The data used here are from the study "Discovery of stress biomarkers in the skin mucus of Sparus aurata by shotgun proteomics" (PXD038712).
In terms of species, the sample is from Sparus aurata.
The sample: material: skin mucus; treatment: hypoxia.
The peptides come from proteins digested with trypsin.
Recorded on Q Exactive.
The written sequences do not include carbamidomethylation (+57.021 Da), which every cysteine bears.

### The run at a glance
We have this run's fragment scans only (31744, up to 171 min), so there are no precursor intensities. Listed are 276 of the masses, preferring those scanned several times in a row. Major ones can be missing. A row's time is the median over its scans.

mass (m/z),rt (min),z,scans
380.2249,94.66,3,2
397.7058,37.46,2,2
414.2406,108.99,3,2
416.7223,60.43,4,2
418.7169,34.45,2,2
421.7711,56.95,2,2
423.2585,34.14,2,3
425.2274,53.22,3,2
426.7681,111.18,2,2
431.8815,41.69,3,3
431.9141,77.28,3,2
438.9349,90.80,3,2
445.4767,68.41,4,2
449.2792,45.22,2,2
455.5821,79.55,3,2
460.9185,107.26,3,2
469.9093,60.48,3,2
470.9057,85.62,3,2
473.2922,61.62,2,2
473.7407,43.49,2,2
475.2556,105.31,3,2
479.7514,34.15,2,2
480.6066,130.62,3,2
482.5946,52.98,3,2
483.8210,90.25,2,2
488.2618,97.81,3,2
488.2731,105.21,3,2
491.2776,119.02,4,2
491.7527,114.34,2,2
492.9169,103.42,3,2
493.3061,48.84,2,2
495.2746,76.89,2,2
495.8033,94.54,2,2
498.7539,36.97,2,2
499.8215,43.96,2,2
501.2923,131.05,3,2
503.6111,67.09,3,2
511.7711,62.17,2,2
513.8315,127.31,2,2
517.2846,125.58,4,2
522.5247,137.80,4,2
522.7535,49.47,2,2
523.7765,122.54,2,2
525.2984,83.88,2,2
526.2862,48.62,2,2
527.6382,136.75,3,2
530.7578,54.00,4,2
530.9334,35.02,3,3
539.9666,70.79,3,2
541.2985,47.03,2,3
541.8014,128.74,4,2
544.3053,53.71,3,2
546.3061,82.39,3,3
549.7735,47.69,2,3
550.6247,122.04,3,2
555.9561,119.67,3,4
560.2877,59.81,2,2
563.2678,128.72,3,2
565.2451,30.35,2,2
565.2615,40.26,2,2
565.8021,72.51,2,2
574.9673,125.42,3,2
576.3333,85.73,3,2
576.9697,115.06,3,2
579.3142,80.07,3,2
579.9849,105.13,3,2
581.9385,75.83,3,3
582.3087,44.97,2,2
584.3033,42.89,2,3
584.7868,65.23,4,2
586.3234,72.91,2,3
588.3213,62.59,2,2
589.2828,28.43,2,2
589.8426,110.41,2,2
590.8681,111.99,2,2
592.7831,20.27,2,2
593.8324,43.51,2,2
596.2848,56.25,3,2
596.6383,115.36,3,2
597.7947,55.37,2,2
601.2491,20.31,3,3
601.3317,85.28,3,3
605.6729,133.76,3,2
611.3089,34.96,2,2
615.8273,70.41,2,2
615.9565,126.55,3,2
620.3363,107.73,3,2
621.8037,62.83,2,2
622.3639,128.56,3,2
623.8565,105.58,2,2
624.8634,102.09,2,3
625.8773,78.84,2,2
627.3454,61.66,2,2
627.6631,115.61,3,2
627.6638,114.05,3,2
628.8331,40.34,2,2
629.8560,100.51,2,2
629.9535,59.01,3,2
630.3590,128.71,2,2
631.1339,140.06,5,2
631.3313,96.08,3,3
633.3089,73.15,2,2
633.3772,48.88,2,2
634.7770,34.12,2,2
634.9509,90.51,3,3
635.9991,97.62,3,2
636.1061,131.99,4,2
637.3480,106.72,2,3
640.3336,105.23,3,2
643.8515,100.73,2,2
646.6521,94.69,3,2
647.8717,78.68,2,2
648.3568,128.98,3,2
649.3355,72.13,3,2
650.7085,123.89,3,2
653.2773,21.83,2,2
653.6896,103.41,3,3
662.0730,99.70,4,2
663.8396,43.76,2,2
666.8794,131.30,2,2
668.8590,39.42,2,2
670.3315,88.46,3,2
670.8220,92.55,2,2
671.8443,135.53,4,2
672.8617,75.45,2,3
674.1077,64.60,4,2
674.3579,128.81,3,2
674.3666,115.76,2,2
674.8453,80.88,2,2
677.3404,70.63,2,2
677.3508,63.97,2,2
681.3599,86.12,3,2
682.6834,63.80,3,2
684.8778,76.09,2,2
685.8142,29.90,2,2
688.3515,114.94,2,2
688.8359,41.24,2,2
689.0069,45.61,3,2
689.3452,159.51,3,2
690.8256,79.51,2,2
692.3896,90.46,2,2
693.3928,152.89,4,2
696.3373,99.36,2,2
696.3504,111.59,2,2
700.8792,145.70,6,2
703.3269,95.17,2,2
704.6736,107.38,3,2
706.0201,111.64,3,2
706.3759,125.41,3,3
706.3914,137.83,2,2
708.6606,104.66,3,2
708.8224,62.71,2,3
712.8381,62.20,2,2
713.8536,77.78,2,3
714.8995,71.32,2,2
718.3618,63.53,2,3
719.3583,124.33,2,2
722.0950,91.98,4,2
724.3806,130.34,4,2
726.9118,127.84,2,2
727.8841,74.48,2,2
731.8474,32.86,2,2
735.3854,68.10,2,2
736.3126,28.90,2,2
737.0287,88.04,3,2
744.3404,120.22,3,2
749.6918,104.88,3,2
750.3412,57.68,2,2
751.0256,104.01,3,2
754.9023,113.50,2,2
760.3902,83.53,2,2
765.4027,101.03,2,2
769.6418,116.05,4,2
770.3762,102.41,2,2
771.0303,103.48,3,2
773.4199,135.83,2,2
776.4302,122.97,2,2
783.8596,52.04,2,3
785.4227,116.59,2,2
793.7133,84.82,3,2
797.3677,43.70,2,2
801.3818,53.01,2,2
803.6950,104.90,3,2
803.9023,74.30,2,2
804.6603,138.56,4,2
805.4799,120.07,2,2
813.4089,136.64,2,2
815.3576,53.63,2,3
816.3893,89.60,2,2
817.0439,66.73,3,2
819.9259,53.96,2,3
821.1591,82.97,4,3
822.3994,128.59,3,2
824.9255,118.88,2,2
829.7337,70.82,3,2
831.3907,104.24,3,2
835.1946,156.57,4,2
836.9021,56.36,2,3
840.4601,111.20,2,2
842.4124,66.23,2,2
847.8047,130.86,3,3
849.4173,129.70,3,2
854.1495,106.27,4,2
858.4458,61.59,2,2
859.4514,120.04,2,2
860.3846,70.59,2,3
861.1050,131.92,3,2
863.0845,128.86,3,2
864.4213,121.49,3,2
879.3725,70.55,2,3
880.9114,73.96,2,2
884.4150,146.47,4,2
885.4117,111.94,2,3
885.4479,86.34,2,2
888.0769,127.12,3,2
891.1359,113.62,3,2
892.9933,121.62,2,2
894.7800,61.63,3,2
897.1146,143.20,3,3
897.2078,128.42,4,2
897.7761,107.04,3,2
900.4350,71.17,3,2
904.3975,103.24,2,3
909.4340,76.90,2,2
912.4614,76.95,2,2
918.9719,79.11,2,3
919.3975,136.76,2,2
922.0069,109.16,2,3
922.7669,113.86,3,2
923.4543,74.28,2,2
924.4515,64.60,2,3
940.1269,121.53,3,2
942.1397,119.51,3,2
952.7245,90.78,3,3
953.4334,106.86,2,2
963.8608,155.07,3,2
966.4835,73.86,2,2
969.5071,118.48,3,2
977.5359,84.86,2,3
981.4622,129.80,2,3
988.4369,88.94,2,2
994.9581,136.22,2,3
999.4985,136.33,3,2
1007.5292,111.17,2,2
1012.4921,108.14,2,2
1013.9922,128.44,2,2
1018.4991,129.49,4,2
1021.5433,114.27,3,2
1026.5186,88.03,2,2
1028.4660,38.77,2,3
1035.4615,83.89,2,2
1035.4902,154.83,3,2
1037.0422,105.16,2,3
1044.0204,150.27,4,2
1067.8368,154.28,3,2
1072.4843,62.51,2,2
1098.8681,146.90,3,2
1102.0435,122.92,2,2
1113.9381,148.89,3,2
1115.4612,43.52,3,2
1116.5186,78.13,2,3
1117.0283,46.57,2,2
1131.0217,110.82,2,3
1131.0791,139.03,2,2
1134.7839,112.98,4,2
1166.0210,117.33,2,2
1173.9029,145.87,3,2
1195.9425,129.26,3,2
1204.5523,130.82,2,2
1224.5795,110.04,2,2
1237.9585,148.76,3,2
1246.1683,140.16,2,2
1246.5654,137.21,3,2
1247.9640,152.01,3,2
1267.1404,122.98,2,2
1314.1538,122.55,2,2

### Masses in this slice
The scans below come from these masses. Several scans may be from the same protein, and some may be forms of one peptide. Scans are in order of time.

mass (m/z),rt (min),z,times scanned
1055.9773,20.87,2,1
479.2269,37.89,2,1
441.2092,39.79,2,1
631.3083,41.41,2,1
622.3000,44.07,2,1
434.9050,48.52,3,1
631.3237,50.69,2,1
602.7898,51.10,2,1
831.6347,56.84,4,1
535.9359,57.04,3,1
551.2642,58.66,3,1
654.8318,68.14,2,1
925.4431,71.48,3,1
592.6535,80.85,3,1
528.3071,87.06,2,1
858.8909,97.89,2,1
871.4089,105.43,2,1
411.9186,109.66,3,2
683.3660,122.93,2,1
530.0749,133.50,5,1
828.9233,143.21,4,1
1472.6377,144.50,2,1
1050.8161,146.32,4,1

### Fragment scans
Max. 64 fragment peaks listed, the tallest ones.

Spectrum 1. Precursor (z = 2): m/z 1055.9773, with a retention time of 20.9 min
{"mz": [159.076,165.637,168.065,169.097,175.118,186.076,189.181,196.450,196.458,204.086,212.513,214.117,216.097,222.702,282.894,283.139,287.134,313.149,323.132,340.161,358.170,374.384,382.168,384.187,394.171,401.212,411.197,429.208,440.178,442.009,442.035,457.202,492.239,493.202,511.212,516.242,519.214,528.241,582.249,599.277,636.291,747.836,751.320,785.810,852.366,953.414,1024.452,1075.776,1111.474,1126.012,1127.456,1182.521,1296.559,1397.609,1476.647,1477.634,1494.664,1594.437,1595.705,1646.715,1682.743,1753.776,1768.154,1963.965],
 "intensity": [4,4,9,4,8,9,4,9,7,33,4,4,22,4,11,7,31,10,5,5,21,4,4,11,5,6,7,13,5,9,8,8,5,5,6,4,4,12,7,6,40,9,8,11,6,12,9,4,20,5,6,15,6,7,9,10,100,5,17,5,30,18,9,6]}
Possible identities:
- SQAAASTPTNASATTDGSSTER (confidence 99%)
Protein: Glycogen synthase kinase-3 beta (GSK3B, A0A671WBZ2)
Peak annotations:
| m/z | ion |
|---|---|
| 175.12 | y1 |
| 492.24 | y4 |
| 636.29 | y6 |
| 751.32 | y7 |
| 852.37 | y8 |
| 953.41 | y9 |
| 1024.45 | y10 |
| 1111.47 | y11 |
| 1182.52 | y12 |
| 1296.56 | y13 |
| 1397.61 | y14 |
| 1494.66 | y15 |
| 747.84 | y15++ |
| 1595.71 | y16 |
| 1682.74 | y17 |
| 1753.78 | y18 |
| 216.10 | b2 |
| 287.13 | b3 |
| 358.17 | b4 |
| 429.21 | b5 |
| 516.24 | b6 |
| 1476.65 | y15-H2O |
| 1477.63 | y15-NH3 |
| 340.16 | b4-H2O |
| 411.20 | b5-H2O |
| 599.28 | b7-H2O |
| 401.21 | a5 |
| 159.08 | internal AS |
| 214.12 | internal AAA |
| 313.15 | internal PTN |
| 384.19 | internal PTNA |

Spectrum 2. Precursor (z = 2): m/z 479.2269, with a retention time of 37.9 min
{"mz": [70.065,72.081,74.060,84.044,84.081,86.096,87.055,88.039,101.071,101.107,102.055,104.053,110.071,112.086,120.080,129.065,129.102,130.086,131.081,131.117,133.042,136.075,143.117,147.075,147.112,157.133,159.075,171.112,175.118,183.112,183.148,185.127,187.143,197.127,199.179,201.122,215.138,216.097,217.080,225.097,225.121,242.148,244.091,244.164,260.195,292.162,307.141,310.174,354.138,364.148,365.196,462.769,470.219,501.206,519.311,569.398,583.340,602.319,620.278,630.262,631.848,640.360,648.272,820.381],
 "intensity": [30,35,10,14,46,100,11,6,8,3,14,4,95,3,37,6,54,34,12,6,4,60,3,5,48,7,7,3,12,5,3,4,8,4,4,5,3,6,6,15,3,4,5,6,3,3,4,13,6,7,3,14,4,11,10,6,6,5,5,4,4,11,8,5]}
Possible identities:
- HSEFFYK (confidence 99%)
Protein: Prolyl endopeptidase (LOC115579481, A0A671VWZ2)
Peak annotations:
| m/z | ion |
|---|---|
| 147.11 | y1 |
| 310.17 | y2 |
| 820.38 | y6 |
| 225.10 | b2 |
| 354.14 | b3 |
| 501.21 | b4 |
| 648.27 | b5 |
| 129.10 | y1-H2O |
| 130.09 | y1-NH3 |
| 292.16 | y2-H2O |
| 630.26 | b5-H2O |
| 620.28 | a5 |
| 470.22 | precursor-H2O++ |
| 364.15 | internal SEF |
| 84.04 | imm(E-H2O) |
| 84.08 | imm(K-NH3) |
| 101.11 | imm(K) |
| 102.06 | imm(E) |
| 110.07 | imm(H) |
| 120.08 | imm(F) |
| 136.08 | imm(Y) |

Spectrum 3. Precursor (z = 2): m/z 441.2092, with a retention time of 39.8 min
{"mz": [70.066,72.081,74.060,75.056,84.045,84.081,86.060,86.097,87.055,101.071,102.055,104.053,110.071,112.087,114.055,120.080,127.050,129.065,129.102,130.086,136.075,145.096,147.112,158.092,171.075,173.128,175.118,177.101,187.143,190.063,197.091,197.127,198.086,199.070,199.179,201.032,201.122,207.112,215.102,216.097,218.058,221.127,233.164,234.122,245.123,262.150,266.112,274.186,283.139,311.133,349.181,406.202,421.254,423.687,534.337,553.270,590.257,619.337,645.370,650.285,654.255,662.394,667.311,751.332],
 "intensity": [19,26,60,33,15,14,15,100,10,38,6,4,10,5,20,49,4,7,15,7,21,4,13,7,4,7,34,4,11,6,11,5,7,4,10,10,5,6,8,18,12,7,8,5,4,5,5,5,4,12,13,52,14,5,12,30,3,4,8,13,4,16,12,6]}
Possible identities:
- (ac)-ATNFGSSR (confidence 99%)
Protein: a variant or close relative of GTPase IMAP family member 7-like (LOC115591705, A0A671V9X4)
Peak annotations:
| m/z | ion |
|---|---|
| 175.12 | y1 |
| 262.15 | y2 |
| 349.18 | y3 |
| 406.20 | y4 |
| 553.27 | y5 |
| 667.31 | y6 |
| 114.06 | b1 |
| 215.10 | b2 |
| 158.09 | y1-NH3 |
| 245.12 | y2-NH3 |
| 650.29 | y6-NH3 |
| 751.33 | y7-NH3 |
| 197.09 | b2-H2O |
| 311.13 | b3-H2O |
| 86.06 | a1 |
| 74.06 | imm(T) |
| 87.06 | imm(N) |
| 112.09 | imm(R-NH3) |
| 120.08 | imm(F) |

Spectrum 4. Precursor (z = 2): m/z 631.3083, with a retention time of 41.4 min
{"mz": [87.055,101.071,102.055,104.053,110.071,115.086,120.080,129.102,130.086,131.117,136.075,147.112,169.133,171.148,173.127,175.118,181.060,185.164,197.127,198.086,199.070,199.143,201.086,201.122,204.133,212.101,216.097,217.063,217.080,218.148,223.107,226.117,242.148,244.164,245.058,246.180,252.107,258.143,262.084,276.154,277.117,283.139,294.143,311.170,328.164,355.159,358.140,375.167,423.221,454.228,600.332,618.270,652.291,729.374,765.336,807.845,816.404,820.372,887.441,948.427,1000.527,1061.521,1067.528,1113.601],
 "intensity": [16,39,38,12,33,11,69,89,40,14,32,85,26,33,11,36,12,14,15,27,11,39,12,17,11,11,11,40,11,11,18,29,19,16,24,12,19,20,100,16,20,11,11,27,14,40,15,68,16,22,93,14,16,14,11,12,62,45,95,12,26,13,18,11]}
Possible identities:
- M(ox)NLASEPQEVK (confidence 99%)
Protein: PDZ and LIM domain 1 (elfin) (PDLIM1, A0A671XU00)
Peak annotations:
| m/z | ion |
|---|---|
| 147.11 | y1 |
| 246.18 | y2 |
| 600.33 | y5 |
| 729.37 | y6 |
| 816.40 | y7 |
| 887.44 | y8 |
| 1000.53 | y9 |
| 262.08 | b2 |
| 375.17 | b3 |
| 129.10 | y1-H2O |
| 130.09 | y1-NH3 |
| 198.09 | b2-CH4SO |
| 245.06 | b2-NH3 |
| 311.17 | b3-CH4SO |
| 358.14 | b3-NH3 |
| 355.16 | internal EPQ |
| 454.23 | internal PQEV |
| 87.06 | imm(N) |
| 101.07 | imm(Q) |
| 102.06 | imm(E) |
| 104.05 | imm(M) |

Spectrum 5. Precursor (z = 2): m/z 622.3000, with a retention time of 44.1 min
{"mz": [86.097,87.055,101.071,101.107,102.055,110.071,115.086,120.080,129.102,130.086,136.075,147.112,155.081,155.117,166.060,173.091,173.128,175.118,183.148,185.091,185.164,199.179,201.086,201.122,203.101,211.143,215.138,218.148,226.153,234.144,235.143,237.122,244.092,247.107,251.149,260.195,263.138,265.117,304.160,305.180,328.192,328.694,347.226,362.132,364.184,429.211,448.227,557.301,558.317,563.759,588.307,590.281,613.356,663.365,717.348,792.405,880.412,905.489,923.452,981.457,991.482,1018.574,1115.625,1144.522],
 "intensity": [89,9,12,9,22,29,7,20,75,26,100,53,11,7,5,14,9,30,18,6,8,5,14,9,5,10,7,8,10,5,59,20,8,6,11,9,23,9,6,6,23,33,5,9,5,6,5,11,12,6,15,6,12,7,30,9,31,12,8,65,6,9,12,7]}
Possible identities:
- VYTYENAVER (confidence 99%)
Protein: Serine hydrolase like (LOC115581423, A0A671YJD1)
Peak annotations:
| m/z | ion |
|---|---|
| 175.12 | y1 |
| 304.16 | y2 |
| 588.31 | y5 |
| 717.35 | y6 |
| 880.41 | y7 |
| 981.46 | y8 |
| 1144.52 | y9 |
| 263.14 | b2 |
| 364.18 | b3 |
| 563.76 | y9-H2O++ |
| 235.14 | a2 |
| 87.06 | imm(N) |
| 102.06 | imm(E) |
| 136.08 | imm(Y) |

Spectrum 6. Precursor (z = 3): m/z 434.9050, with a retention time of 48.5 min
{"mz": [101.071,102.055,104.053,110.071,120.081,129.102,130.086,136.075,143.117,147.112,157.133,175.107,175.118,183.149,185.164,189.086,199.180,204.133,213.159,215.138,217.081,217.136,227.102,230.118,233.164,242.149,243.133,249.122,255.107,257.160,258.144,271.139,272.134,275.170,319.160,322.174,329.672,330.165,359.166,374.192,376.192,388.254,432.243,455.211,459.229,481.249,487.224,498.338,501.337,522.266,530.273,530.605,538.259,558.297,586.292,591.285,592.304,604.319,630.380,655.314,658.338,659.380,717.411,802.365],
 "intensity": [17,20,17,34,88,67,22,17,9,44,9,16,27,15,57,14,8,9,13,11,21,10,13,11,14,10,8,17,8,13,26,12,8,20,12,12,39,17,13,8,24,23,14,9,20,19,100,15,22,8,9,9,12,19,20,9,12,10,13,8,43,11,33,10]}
Possible identities:
- DRSQVSELLQK (confidence 99%)
Protein: a variant or close relative of GTPase IMAP family member 7-like (LOC115591705, A0A671V9X4)
Peak annotations:
| m/z | ion |
|---|---|
| 147.11 | y1 |
| 275.17 | y2 |
| 388.25 | y3 |
| 501.34 | y4 |
| 630.38 | y5 |
| 717.41 | y6 |
| 272.13 | b2 |
| 359.17 | b3 |
| 487.22 | b4 |
| 586.29 | b5 |
| 802.37 | b7 |
| 129.10 | y1-H2O |
| 130.09 | y1-NH3 |
| 257.16 | y2-H2O |
| 258.14 | y2-NH3 |
| 255.11 | b2-NH3 |
| 655.31 | b6-H2O |
| 459.23 | a4 |
| 558.30 | a5 |
| 330.17 | internal SEL |
| 101.07 | imm(Q) |
| 102.06 | imm(E) |

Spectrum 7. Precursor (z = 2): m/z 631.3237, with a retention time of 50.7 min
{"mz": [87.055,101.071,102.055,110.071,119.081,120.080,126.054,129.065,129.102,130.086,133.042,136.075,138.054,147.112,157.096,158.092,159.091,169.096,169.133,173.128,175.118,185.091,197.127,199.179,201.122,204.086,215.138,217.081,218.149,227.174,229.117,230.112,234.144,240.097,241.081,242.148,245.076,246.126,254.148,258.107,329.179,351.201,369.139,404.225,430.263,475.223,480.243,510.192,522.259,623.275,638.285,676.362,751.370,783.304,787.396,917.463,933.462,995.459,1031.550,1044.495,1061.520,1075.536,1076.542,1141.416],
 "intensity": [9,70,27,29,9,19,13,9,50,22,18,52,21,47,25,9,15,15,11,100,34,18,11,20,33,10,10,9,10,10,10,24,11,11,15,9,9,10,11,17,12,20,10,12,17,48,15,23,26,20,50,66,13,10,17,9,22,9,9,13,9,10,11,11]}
Possible identities:
- SLQEQPVEGFK (confidence 99%)
Protein: E2 ubiquitin-conjugating enzyme (LOC115573386, A0A671X667)
Peak annotations:
| m/z | ion |
|---|---|
| 147.11 | y1 |
| 351.20 | y3 |
| 480.24 | y4 |
| 676.36 | y6 |
| 933.46 | y8 |
| 1061.52 | y9 |
| 201.12 | b2 |
| 329.18 | b3 |
| 129.10 | y1-H2O |
| 130.09 | y1-NH3 |
| 787.40 | y7-NH3 |
| 1044.50 | y9-NH3 |
| 522.26 | y9-H2O++ |
| 173.13 | a2 |
| 101.07 | imm(Q) |
| 102.06 | imm(E) |
| 120.08 | imm(F) |

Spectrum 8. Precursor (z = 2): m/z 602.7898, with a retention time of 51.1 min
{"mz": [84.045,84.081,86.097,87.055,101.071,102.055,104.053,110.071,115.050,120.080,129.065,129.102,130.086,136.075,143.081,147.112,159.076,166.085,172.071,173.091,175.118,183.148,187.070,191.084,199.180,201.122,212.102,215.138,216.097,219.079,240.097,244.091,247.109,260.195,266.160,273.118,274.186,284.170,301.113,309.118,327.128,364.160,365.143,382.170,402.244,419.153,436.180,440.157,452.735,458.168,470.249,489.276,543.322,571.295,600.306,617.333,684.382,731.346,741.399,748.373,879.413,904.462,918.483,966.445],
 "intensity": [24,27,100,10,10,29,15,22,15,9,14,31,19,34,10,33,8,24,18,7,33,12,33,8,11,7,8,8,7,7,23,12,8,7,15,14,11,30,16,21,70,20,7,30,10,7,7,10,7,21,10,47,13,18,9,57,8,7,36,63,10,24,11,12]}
Possible identities:
- GGGEYGLTWHK (confidence 99%)
Protein: Prolyl endopeptidase (LOC115579481, A0A671VWZ2)
Peak annotations:
| m/z | ion |
|---|---|
| 147.11 | y1 |
| 284.17 | y2 |
| 470.25 | y3 |
| 571.30 | y4 |
| 684.38 | y5 |
| 741.40 | y6 |
| 904.46 | y7 |
| 452.74 | y7++ |
| 115.05 | b2 |
| 172.07 | b3 |
| 301.11 | b4 |
| 129.10 | y1-H2O |
| 130.09 | y1-NH3 |
| 266.16 | y2-H2O |
| 87.06 | a2 |
| 273.12 | a4 |
| 244.09 | internal GGE |
| 84.05 | imm(E-H2O) |
| 84.08 | imm(K-NH3) |
| 86.10 | imm(L/I) |
| 102.06 | imm(E) |
| 110.07 | imm(H) |
| 136.08 | imm(Y) |

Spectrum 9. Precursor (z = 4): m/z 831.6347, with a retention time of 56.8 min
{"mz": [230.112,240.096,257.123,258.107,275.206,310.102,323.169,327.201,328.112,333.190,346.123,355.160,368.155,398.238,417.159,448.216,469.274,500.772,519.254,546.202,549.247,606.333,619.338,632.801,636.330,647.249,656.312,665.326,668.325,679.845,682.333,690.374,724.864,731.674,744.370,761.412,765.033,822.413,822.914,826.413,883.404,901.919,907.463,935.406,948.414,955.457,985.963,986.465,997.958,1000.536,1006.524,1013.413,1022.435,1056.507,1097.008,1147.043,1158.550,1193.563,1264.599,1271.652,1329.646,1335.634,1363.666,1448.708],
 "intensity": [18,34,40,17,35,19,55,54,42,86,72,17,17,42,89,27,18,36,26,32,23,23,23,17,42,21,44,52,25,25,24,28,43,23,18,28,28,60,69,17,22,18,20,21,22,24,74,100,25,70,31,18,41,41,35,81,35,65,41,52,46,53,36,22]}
Possible identities:
- (ac)-SSEAETQQQPPQPAADEESPSSPAAAASAADKK (confidence 90%)
Protein: Y box binding protein 1 (YBX1, A0A671TKV3)
Peak annotations:
| m/z | ion |
|---|---|
| 275.21 | y2 |
| 619.34 | y6 |
| 690.37 | y7 |
| 761.41 | y8 |
| 1000.54 | y11 |
| 500.77 | y11++ |
| 1271.65 | y14 |
| 636.33 | y14++ |
| 679.85 | y15++ |
| 744.37 | y16++ |
| 901.92 | y19++ |
| 985.96 | y21++ |
| 1147.04 | y24++ |
| 765.03 | y24+++ |
| 346.12 | b3 |
| 417.16 | b4 |
| 546.20 | b5 |
| 647.25 | b6 |
| 328.11 | b3-H2O |
| 1013.41 | b9-H2O |
| 230.11 | internal AAS |
| 258.11 | internal AAD |
| 323.17 | internal QPP |
| 355.16 | internal PAAD |
| 986.47 | y21++ isotope |
Looks chimeric with: NVIAAHTEAVHADWK (2+), giving b3 327.20, y2 333.19, b4 398.24, y3 448.22, b5 469.27, y4 519.25, b6 606.33, y5 656.31, y7 826.41, b9 907.46, y8 955.46, b10 1006.52, y9 1056.51, y10 1193.56, y11 1264.60, b13 1329.65, y12 1335.63

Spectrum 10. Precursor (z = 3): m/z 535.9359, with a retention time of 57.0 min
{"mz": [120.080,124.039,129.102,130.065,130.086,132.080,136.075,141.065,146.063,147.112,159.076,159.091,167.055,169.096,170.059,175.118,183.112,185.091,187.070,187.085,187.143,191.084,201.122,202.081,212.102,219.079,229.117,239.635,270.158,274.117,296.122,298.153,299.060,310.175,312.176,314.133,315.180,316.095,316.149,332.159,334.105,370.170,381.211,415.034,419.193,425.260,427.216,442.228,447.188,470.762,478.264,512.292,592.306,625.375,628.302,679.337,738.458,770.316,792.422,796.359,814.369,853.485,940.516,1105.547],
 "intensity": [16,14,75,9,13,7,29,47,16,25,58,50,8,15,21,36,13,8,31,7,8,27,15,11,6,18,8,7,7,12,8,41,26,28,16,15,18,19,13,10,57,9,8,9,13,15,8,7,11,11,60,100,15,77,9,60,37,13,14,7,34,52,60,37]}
Possible identities:
- GEWKPSEISNPAYK (confidence 99%)
Protein: Calreticulin (CALR, A0A671VE88)
Peak annotations:
| m/z | ion |
|---|---|
| 147.11 | y1 |
| 310.18 | y2 |
| 381.21 | y3 |
| 478.26 | y4 |
| 239.64 | y4++ |
| 592.31 | y5 |
| 679.34 | y6 |
| 792.42 | y7 |
| 1105.55 | y10 |
| 187.07 | b2 |
| 814.37 | b7 |
| 129.10 | y1-H2O |
| 130.09 | y1-NH3 |
| 796.36 | b7-H2O |
| 159.08 | a2 |
| 296.12 | internal PSE-H2O |
| 314.13 | internal PSE |
| 332.16 | internal PAY |
| 370.17 | internal SNPA |
| 427.22 | internal PSEI |
| 442.23 | internal KPSE |
| 136.08 | imm(Y) |
| 159.09 | imm(W) |
Looks chimeric with: MSDLLSIHR (2+), giving y1 175.12, b2 219.08, y2 312.18, b3 334.11, y3 425.26, b4 447.19, y4 512.29, y5 625.38, y6 738.46, y7 853.49, y8 940.52

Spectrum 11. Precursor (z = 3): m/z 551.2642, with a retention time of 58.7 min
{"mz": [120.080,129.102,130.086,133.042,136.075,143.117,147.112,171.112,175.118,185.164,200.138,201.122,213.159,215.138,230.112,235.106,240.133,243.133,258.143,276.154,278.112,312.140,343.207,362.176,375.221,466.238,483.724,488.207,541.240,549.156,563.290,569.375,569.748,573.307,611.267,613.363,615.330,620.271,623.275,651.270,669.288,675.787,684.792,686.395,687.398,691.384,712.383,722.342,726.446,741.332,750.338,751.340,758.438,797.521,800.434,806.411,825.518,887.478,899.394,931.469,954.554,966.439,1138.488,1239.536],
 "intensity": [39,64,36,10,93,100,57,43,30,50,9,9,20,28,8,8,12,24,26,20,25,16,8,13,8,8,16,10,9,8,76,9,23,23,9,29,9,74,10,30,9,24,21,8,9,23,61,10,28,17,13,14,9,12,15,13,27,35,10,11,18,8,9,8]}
Possible identities:
- GILETGDCDKPSGFR (confidence 99%)
Protein: PDZ and LIM domain 1 (elfin) (PDLIM1, A0A671XU00)
Peak annotations:
| m/z | ion |
|---|---|
| 175.12 | y1 |
| 466.24 | y4 |
| 563.29 | y5 |
| 691.38 | y6 |
| 806.41 | y7 |
| 966.44 | y8 |
| 483.72 | y8++ |
| 541.24 | y9++ |
| 1138.49 | y10 |
| 569.75 | y10++ |
| 1239.54 | y11 |
| 620.27 | y11++ |
| 684.79 | y12++ |
| 741.33 | y13++ |
| 171.11 | b2 |
| 362.18 | y3-NH3 |
| 611.27 | y11-H2O++ |
| 675.79 | y12-H2O++ |
| 143.12 | a2 |
| 120.08 | imm(F) |
| 133.04 | imm(C(cam)) |

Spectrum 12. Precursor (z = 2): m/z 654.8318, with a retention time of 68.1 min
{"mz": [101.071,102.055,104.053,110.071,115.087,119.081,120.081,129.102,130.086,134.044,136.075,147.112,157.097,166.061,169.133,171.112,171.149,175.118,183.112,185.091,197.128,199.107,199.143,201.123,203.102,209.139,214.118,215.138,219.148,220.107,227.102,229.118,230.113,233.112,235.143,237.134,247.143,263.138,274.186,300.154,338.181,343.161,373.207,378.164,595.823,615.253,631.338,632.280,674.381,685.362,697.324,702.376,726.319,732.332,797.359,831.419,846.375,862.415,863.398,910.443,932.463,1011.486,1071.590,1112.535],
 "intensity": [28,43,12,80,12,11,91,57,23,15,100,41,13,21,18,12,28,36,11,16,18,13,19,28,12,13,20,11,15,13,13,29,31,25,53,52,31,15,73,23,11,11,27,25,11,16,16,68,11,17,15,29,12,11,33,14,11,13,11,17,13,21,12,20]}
Possible identities:
- VPTTLAEYCVR (confidence 99%)
Protein: E2 ubiquitin-conjugating enzyme (LOC115573386, A0A671X667)
Peak annotations:
| m/z | ion |
|---|---|
| 175.12 | y1 |
| 274.19 | y2 |
| 726.32 | y5 |
| 797.36 | y6 |
| 910.44 | y7 |
| 1011.49 | y8 |
| 1112.54 | y9 |
| 197.13 | b2 |
| 169.13 | a2 |
| 300.15 | internal PTT |
| 102.06 | imm(E) |
| 136.08 | imm(Y) |

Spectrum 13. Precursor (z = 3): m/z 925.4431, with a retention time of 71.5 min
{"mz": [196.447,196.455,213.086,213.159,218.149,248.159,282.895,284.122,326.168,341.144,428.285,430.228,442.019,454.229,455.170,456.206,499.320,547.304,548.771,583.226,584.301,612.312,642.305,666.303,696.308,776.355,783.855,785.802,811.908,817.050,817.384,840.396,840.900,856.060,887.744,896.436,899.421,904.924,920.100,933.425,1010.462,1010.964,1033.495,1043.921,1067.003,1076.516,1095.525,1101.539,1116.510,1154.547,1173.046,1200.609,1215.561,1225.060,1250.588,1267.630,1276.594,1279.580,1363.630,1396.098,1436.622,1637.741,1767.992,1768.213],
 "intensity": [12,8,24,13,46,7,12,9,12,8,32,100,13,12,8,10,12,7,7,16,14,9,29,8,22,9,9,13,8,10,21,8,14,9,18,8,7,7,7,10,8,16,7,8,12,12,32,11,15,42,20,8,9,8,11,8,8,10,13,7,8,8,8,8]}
Possible identities:
- IPDPDDKKPEDWDKPENIPDPDAK (confidence 90%)
Protein: Calreticulin (CALR, A0A671VE88)
Peak annotations:
| m/z | ion |
|---|---|
| 218.15 | y2 |
| 430.23 | y4 |
| 642.31 | y6 |
| 1095.53 | y10 |
| 612.31 | y11++ |
| 933.43 | y16++ |
| 1225.06 | y21++ |
| 817.05 | y21+++ |
| 887.74 | y23+++ |
| 326.17 | b3 |
| 1250.59 | b11 |
| 776.36 | b13++ |
| 840.40 | b14++ |
| 1010.46 | b17++ |
| 1067.00 | b18++ |
| 1173.05 | b20++ |
| 284.12 | internal PDA |
| 341.14 | internal PEN |
| 454.23 | internal PENI |
| 456.21 | internal PDDK |
| 584.30 | internal PDDKK |
| 666.30 | internal PENIPD |
| 817.38 | y21+++ isotope |
| 840.90 | b14++ isotope |
| 1010.96 | b17++ isotope |

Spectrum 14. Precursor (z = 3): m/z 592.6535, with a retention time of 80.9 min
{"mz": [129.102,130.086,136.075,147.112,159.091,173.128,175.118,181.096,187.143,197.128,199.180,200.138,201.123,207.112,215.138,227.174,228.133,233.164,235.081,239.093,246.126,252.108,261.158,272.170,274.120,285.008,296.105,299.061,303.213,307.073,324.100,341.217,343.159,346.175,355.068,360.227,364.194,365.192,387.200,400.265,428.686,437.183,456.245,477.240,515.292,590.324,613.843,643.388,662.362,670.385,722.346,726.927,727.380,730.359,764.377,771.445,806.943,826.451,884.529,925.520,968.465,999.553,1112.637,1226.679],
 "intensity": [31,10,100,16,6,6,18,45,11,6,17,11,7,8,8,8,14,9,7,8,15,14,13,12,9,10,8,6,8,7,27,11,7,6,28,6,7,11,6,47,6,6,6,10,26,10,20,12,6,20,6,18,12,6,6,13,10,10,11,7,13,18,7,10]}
Possible identities:
- YCLINIDIQKPDRK (confidence 98%)
Protein: Prolyl endopeptidase (LOC115579481, A0A671VWZ2)
Peak annotations:
| m/z | ion |
|---|---|
| 147.11 | y1 |
| 303.21 | y2 |
| 515.29 | y4 |
| 643.39 | y5 |
| 771.45 | y6 |
| 884.53 | y7 |
| 999.55 | y8 |
| 1112.64 | y9 |
| 1226.68 | y10 |
| 613.84 | y10++ |
| 670.39 | y11++ |
| 726.93 | y12++ |
| 806.94 | y13++ |
| 324.10 | b2 |
| 437.18 | b3 |
| 129.10 | y1-H2O |
| 130.09 | y1-NH3 |
| 296.11 | a2 |
| 341.22 | internal LIN |
| 343.16 | internal NID |
| 456.25 | internal INID |
| 136.08 | imm(Y) |

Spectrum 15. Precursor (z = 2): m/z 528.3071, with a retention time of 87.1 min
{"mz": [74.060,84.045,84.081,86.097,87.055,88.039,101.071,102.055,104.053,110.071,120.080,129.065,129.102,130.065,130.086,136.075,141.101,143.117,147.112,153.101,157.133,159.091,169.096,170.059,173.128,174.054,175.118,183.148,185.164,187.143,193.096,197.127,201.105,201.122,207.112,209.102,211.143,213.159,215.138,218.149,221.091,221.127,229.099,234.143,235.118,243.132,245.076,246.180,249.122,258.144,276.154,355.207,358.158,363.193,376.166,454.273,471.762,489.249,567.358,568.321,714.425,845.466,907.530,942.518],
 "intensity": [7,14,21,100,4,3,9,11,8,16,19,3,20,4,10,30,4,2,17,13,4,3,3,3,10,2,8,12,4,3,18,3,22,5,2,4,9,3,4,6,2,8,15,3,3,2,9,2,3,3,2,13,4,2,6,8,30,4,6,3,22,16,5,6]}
Possible identities:
- IPMFLVHAK (confidence 99%)
Protein: Prolyl endopeptidase (LOC115579481, A0A671VWZ2)
Peak annotations:
| m/z | ion |
|---|---|
| 147.11 | y1 |
| 218.15 | y2 |
| 355.21 | y3 |
| 454.27 | y4 |
| 567.36 | y5 |
| 714.43 | y6 |
| 845.47 | y7 |
| 942.52 | y8 |
| 471.76 | y8++ |
| 211.14 | b2 |
| 489.25 | b4 |
| 129.10 | y1-H2O |
| 130.09 | y1-NH3 |
| 201.12 | y2-NH3 |
| 183.15 | a2 |
| 185.16 | internal LV-CO |
| 201.11 | internal PM-CO |
| 209.10 | internal HA |
| 213.16 | internal LV |
| 229.10 | internal PM |
| 376.17 | internal PMF |
| 84.08 | imm(K-NH3) |
| 86.10 | imm(L/I) |
| 104.05 | imm(M) |
| 110.07 | imm(H) |
| 120.08 | imm(F) |

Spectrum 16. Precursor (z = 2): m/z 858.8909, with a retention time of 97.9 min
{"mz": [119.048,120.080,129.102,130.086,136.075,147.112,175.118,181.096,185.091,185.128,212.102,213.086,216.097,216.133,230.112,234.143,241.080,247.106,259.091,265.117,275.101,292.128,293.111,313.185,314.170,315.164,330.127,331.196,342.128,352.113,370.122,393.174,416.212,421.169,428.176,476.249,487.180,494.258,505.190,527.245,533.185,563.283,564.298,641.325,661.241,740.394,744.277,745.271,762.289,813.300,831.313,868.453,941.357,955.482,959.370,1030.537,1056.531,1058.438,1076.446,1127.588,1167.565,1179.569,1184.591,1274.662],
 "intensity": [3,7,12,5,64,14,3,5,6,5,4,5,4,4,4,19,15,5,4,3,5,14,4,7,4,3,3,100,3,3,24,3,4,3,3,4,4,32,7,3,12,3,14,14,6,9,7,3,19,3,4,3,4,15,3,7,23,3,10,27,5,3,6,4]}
Possible identities:
- (pyro)-QEEYQTSQVFYPSK (confidence 99%)
Protein: Prolyl endopeptidase (LOC115579481, A0A671VWZ2)
Peak annotations:
| m/z | ion |
|---|---|
| 147.11 | y1 |
| 234.14 | y2 |
| 331.20 | y3 |
| 494.26 | y4 |
| 641.33 | y5 |
| 740.39 | y6 |
| 868.45 | y7 |
| 955.48 | y8 |
| 1056.53 | y9 |
| 1184.59 | y10 |
| 241.08 | b2 |
| 370.12 | b3 |
| 533.19 | b4 |
| 661.24 | b5 |
| 762.29 | b6 |
| 1076.45 | b9 |
| 129.10 | y1-H2O |
| 130.09 | y1-NH3 |
| 216.13 | y2-H2O |
| 313.19 | y3-H2O |
| 314.17 | y3-NH3 |
| 476.25 | y4-H2O |
| 1167.57 | y10-NH3 |
| 352.11 | b3-H2O |
| 744.28 | b6-H2O |
| 831.31 | b7-H2O |
| 959.37 | b8-H2O |
| 1058.44 | b9-H2O |
| 213.09 | a2 |
| 342.13 | a3 |
| 505.19 | a4 |
| 185.09 | internal PS |
| 212.10 | internal QT-H2O |
| 216.10 | internal SQ |
| 230.11 | internal QT |
| 259.09 | internal EE |
| 265.12 | internal EY-CO |
| 275.10 | internal EY-H2O |
| 292.13 | internal YQ |
| 293.11 | internal EY |
| 315.16 | internal SQV |
| 393.17 | internal YQT |
| 416.21 | internal TSQV |
| 421.17 | internal EYQ |
| 120.08 | imm(F) |
| 136.08 | imm(Y) |

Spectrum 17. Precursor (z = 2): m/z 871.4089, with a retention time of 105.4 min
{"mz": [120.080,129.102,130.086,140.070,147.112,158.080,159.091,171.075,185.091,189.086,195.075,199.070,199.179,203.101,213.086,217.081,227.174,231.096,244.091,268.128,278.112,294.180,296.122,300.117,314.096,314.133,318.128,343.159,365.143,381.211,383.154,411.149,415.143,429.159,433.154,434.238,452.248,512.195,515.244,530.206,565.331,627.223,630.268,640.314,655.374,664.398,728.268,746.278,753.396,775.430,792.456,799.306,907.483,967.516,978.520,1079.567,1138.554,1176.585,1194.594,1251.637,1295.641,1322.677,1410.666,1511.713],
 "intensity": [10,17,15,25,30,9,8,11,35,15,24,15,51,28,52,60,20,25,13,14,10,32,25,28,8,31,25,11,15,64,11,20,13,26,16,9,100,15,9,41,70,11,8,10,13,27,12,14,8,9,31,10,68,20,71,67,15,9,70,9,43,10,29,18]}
Possible identities: none found
Part of the spectrum fits: LIETASWGDDQAAIEQQLNNHQK (3+), giving y1 147.11, b2 227.17, y5 640.31, y6 753.40, y9 1138.55, y10 1251.64, y11 1322.68

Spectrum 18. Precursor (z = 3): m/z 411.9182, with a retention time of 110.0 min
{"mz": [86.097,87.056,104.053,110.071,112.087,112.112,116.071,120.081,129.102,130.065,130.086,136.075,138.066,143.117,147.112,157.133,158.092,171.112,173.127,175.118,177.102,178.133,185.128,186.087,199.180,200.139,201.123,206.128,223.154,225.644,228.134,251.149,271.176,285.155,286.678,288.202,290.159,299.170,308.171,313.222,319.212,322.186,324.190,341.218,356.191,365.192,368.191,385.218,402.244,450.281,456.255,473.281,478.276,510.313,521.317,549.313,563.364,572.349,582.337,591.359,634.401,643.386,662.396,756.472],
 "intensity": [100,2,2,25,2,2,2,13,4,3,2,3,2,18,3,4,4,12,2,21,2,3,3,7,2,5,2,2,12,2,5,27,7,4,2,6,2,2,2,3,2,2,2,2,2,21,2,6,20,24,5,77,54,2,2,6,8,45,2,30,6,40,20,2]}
Possible identities:
- HLGGILAVANIR (confidence 99%)
Protein: Prolyl endopeptidase (LOC115579481, A0A671VWZ2)
Peak annotations:
| m/z | ion |
|---|---|
| 175.12 | y1 |
| 288.20 | y2 |
| 402.24 | y3 |
| 473.28 | y4 |
| 572.35 | y5 |
| 286.68 | y5++ |
| 643.39 | y6 |
| 756.47 | y7 |
| 251.15 | b2 |
| 308.17 | b3 |
| 365.19 | b4 |
| 478.28 | b5 |
| 591.36 | b6 |
| 662.40 | b7 |
| 158.09 | y1-NH3 |
| 271.18 | y2-NH3 |
| 385.22 | y3-NH3 |
| 456.26 | y4-NH3 |
| 290.16 | b3-H2O |
| 521.32 | b11-H2O++ |
| 223.15 | a2 |
| 450.28 | a5 |
| 563.36 | a6 |
| 634.40 | a7 |
| 143.12 | internal LG-CO |
| 157.13 | internal LA-CO |
| 171.11 | internal LG |
| 185.13 | internal LA |
| 186.09 | internal AN |
| 200.14 | internal NI-CO |
| 228.13 | internal NI |
| 285.16 | internal VAN |
| 299.17 | internal ANI |
| 341.22 | internal LGGI |
| 356.19 | internal AVAN |
| 86.10 | imm(L/I) |
| 87.06 | imm(N) |
| 110.07 | imm(H) |
| 112.09 | imm(R-NH3) |

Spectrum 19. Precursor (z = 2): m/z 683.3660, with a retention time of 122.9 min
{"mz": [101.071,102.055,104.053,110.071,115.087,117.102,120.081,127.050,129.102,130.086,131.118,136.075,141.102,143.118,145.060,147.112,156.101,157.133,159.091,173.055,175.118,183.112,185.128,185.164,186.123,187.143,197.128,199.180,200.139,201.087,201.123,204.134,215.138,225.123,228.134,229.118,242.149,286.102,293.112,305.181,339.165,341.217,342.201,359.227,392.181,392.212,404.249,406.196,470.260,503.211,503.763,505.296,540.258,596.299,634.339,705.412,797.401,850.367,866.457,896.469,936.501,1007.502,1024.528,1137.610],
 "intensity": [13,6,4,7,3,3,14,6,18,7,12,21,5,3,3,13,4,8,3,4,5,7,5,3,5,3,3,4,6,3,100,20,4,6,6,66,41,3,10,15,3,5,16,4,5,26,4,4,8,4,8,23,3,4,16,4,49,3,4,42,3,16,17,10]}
Possible identities:
- DILQVYELSTGK (confidence 99%)
Protein: Prolyl endopeptidase (LOC115579481, A0A671VWZ2)
Peak annotations:
| m/z | ion |
|---|---|
| 147.11 | y1 |
| 204.13 | y2 |
| 305.18 | y3 |
| 392.21 | y4 |
| 505.30 | y5 |
| 634.34 | y6 |
| 797.40 | y7 |
| 896.47 | y8 |
| 1024.53 | y9 |
| 1137.61 | y10 |
| 229.12 | b2 |
| 342.20 | b3 |
| 470.26 | b4 |
| 129.10 | y1-H2O |
| 130.09 | y1-NH3 |
| 186.12 | y2-H2O |
| 1007.50 | y9-NH3 |
| 503.76 | y9-H2O++ |
| 201.12 | a2 |
| 200.14 | internal QV-CO |
| 228.13 | internal QV |
| 242.15 | internal LQ |
| 293.11 | internal YE |
| 341.22 | internal LQV |
| 392.18 | internal VYE |
| 406.20 | internal YEL |
| 101.07 | imm(Q) |
| 102.06 | imm(E) |
| 136.08 | imm(Y) |

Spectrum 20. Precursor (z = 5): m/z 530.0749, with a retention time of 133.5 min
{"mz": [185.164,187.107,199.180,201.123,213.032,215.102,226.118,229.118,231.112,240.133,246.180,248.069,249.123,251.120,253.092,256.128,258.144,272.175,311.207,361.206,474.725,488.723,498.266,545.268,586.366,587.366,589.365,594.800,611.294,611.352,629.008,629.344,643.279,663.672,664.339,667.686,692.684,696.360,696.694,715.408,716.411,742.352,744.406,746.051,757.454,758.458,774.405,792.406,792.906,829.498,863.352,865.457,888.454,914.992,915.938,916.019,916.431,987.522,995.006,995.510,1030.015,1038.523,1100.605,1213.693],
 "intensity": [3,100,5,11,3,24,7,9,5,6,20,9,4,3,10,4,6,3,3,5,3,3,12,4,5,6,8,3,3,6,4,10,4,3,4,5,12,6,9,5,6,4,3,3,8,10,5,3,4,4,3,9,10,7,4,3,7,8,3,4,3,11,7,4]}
Possible identities:
- DVLGSVSCVNQHHLLVNYLHDVK (confidence 99%)
Protein: Prolyl endopeptidase (LOC115579481, A0A671VWZ2)
Peak annotations:
| m/z | ion |
|---|---|
| 246.18 | y2 |
| 361.21 | y3 |
| 498.27 | y4 |
| 611.35 | y5 |
| 774.41 | y6 |
| 888.45 | y7 |
| 987.52 | y8 |
| 1100.61 | y9 |
| 1213.69 | y10 |
| 744.41 | y12++ |
| 865.46 | y14++ |
| 914.99 | y15++ |
| 995.01 | y16++ |
| 663.67 | y16+++ |
| 1038.52 | y17++ |
| 692.68 | y17+++ |
| 215.10 | b2 |
| 1030.02 | y17-NH3++ |
| 187.11 | a2 |
| 240.13 | internal LGS-H2O |
| 248.07 | internal SC |
| 253.09 | internal HD |
| 258.14 | internal LGS |
| 995.51 | y16++ isotope |

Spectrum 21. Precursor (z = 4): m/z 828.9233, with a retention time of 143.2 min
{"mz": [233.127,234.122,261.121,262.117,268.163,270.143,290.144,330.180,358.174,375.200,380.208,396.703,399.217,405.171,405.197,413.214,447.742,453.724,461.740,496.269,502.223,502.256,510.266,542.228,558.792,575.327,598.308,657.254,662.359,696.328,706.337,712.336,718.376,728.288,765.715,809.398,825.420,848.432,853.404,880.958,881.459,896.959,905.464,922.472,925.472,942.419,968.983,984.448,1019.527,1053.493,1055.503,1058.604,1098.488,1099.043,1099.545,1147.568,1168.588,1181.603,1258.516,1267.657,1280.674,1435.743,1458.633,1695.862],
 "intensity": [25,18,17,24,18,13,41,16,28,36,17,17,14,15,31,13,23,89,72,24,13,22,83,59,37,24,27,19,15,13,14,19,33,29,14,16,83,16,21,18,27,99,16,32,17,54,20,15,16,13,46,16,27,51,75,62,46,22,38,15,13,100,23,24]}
Possible identities:
- YSPLHNLPPPPYSGPPYPAVLLLTADHDDR (confidence 99%)
Protein: Prolyl endopeptidase (LOC115579481, A0A671VWZ2)
Peak annotations:
| m/z | ion |
|---|---|
| 290.14 | y2 |
| 405.17 | y3 |
| 542.23 | y4 |
| 657.25 | y5 |
| 728.29 | y6 |
| 942.42 | y8 |
| 1055.50 | y9 |
| 1168.59 | y10 |
| 1267.66 | y11 |
| 1435.74 | y13 |
| 718.38 | y13++ |
| 1695.86 | y15 |
| 848.43 | y15++ |
| 896.96 | y16++ |
| 598.31 | y16+++ |
| 925.47 | y17++ |
| 968.98 | y18++ |
| 1099.04 | y20++ |
| 1147.57 | y21++ |
| 712.34 | b6 |
| 825.42 | b7 |
| 413.21 | b7++ |
| 922.47 | b8 |
| 461.74 | b8++ |
| 1019.53 | b9 |
| 510.27 | b9++ |
| 558.79 | b10++ |
| 809.40 | b15++ |
| 1099.55 | b10-NH3 |
| 233.13 | internal PY-CO |
| 261.12 | internal PY |
| 268.16 | internal PAV |
| 358.17 | internal PPY |
| 502.22 | internal PPYSG |
| 575.33 | internal PLHNL |

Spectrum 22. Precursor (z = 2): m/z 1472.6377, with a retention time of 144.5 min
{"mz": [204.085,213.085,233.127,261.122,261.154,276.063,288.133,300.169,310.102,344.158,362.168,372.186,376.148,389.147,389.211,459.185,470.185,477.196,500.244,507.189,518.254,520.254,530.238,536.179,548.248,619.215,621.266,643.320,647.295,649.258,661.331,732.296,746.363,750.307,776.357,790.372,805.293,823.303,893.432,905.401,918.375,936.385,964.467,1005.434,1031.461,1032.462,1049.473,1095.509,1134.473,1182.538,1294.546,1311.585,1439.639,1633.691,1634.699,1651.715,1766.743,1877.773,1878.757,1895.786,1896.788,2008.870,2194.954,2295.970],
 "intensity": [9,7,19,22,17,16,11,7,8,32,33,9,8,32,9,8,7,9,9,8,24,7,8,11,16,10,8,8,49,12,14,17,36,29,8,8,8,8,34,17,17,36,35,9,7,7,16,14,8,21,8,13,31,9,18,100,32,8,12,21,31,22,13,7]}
Possible identities:
- ICDPYTWLEDPDGAESMAFVEEQNK (confidence 99%)
Protein: Prolyl endopeptidase (LOC115579481, A0A671VWZ2)
Peak annotations:
| m/z | ion |
|---|---|
| 261.15 | y2 |
| 389.21 | y3 |
| 518.25 | y4 |
| 647.30 | y5 |
| 746.36 | y6 |
| 893.43 | y7 |
| 964.47 | y8 |
| 1095.51 | y9 |
| 1182.54 | y10 |
| 1311.59 | y11 |
| 1439.64 | y13 |
| 1651.72 | y15 |
| 1766.74 | y16 |
| 1895.79 | y17 |
| 2008.87 | y18 |
| 2194.95 | y19 |
| 389.15 | b3 |
| 649.26 | b5 |
| 750.31 | b6 |
| 936.39 | b7 |
| 1049.47 | b8 |
| 372.19 | y3-NH3 |
| 500.24 | y4-H2O |
| 1294.55 | y11-NH3 |
| 1634.70 | y15-NH3 |
| 1877.77 | y17-H2O |
| 1878.76 | y17-NH3 |
| 732.30 | b6-H2O |
| 918.38 | b7-H2O |
| 1031.46 | b8-H2O |
| 621.27 | a5 |
| 213.09 | internal DP |
| 233.13 | internal PY-CO |
| 261.12 | internal PY |
| 276.06 | internal CD |
| 288.13 | internal TW |
| 300.17 | internal WL |
| 344.16 | internal PYT-H2O |
| 362.17 | internal PYT |
| 376.15 | internal DPY |
| 470.19 | internal PDGAE |
| 477.20 | internal DPYT |
| 536.18 | internal CDPY |
| 548.25 | internal PYTW |
| 661.33 | internal PYTWL |
| 790.37 | internal PYTWLE |
| 1032.46 | b8-H2O isotope |
| 1896.79 | y17 isotope |

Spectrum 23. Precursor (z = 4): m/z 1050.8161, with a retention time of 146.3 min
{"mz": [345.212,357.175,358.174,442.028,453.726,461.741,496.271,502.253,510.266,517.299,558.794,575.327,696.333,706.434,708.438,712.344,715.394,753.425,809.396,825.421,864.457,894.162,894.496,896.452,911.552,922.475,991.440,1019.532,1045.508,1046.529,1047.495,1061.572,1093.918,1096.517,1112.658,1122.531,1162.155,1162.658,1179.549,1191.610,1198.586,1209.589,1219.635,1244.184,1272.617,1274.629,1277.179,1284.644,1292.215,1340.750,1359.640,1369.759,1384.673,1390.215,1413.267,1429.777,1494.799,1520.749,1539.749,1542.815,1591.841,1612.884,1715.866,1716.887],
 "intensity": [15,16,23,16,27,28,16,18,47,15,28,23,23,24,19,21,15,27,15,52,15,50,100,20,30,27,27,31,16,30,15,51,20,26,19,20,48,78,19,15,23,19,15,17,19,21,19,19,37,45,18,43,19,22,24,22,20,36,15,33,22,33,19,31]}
Relative to scan 21, this peptide measures about 887.57 Da heavier. Shared peaks include that scan's b6, b7, b8, b8++, b9, b9++, b10++ and b15++. Shifted by that mass, divided by the ion's charge: that scan's y4 to 1429.78 (y12 here), y13++ to 1162.16 (y21++ here), y15++ to 1292.22 (y23++ here), y16++ to 1340.75 (y24++ here), y16+++ to 894.16 (y24+++ here).
Possible identities:
- YSPLHNLPPPPYSGPPYPAVLLLTADHDDRVVPLHTLK (confidence 90%)
Protein: Prolyl endopeptidase (LOC115579481, A0A671VWZ2)
Peak annotations:
| m/z | ion |
|---|---|
| 708.44 | y6 |
| 1429.78 | y12 |
| 715.39 | y12++ |
| 1716.89 | y15 |
| 1162.16 | y21++ |
| 1292.22 | y23++ |
| 1340.75 | y24++ |
| 894.16 | y24+++ |
| 1542.82 | y28++ |
| 712.34 | b6 |
| 825.42 | b7 |
| 922.48 | b8 |
| 461.74 | b8++ |
| 1019.53 | b9 |
| 510.27 | b9++ |
| 558.79 | b10++ |
| 1520.75 | b14 |
| 809.40 | b15++ |
| 358.17 | internal PPY |
| 575.33 | internal PLHNL |
| 894.50 | y24+++ isotope |
| 1162.66 | y21++ isotope |

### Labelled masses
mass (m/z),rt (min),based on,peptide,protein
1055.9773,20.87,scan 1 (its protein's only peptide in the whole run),SQAAASTPTNASATTDGSSTER,GSK3B (rests on one peptide)
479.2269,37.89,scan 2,HSEFFYK,Prolyl endopeptidase (A0A671VWZ2)
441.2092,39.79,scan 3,(ac)-ATNFGSSR,a variant or close relative of GTPase IMAP family member 7-like (A0A671V9X4)
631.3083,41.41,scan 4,M(ox)NLASEPQEVK,PDLIM1
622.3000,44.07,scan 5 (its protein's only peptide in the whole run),VYTYENAVER,Serine hydrolase like (A0A671YJD1) (rests on one peptide)
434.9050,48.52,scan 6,DRSQVSELLQK,a variant or close relative of GTPase IMAP family member 7-like (A0A671V9X4)
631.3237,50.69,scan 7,SLQEQPVEGFK,E2 ubiquitin-conjugating enzyme (A0A671X667)
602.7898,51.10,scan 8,GGGEYGLTWHK,Prolyl endopeptidase (A0A671VWZ2)
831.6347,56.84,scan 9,(ac)-SSEAETQQQPPQPAADEESPSSPAAAASAADKK,YBX1
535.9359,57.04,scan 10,GEWKPSEISNPAYK,CALR
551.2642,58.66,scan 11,GILETGDCDKPSGFR,PDLIM1
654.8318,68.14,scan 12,VPTTLAEYCVR,E2 ubiquitin-conjugating enzyme (A0A671X667)
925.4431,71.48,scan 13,IPDPDDKKPEDWDKPENIPDPDAK,CALR
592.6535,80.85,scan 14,YCLINIDIQKPDRK,Prolyl endopeptidase (A0A671VWZ2)
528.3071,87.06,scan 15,IPMFLVHAK,Prolyl endopeptidase (A0A671VWZ2)
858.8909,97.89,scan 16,(pyro)-QEEYQTSQVFYPSK,Prolyl endopeptidase (A0A671VWZ2)
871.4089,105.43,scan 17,unknown,-
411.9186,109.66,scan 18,HLGGILAVANIR,Prolyl endopeptidase (A0A671VWZ2)
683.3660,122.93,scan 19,DILQVYELSTGK,Prolyl endopeptidase (A0A671VWZ2)
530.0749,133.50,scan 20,DVLGSVSCVNQHHLLVNYLHDVK,Prolyl endopeptidase (A0A671VWZ2)
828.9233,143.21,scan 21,YSPLHNLPPPPYSGPPYPAVLLLTADHDDR,Prolyl endopeptidase (A0A671VWZ2)
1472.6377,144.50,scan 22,ICDPYTWLEDPDGAESMAFVEEQNK,Prolyl endopeptidase (A0A671VWZ2)
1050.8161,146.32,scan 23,YSPLHNLPPPPYSGPPYPAVLLLTADHDDRVVPLHTLK,Prolyl endopeptidase (A0A671VWZ2)

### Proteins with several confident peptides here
- Scans 2, 8, 14, 15, 16, 18, 19, 20, 21, 22 and 23: 11 peptides of Prolyl endopeptidase (LOC115579481, A0A671VWZ2). These scans cover residues 24-48, 311-324, 336-370, 391-397, 432-445, 450-458, 494-516 and 614-651 of its 710 residues.
- Scans 3 and 6: 2 peptides of GTPase IMAP family member 7-like (LOC115591705, A0A671V9X4) or of its close relatives.
- Scans 4 and 11: 2 peptides of PDZ and LIM domain 1 (elfin) (PDLIM1, A0A671XU00). These scans cover residues 103-113 and 217-231 of its 322 residues.
- Scans 7 and 12: 2 peptides of E2 ubiquitin-conjugating enzyme (LOC115573386, A0A671X667). These scans cover residues 22-32 and 186-196 of its 238 residues.
- Scans 10 and 13: 2 peptides of Calreticulin (CALR, A0A671VE88). These scans cover residues 226-249 and 274-287 of its 414 residues.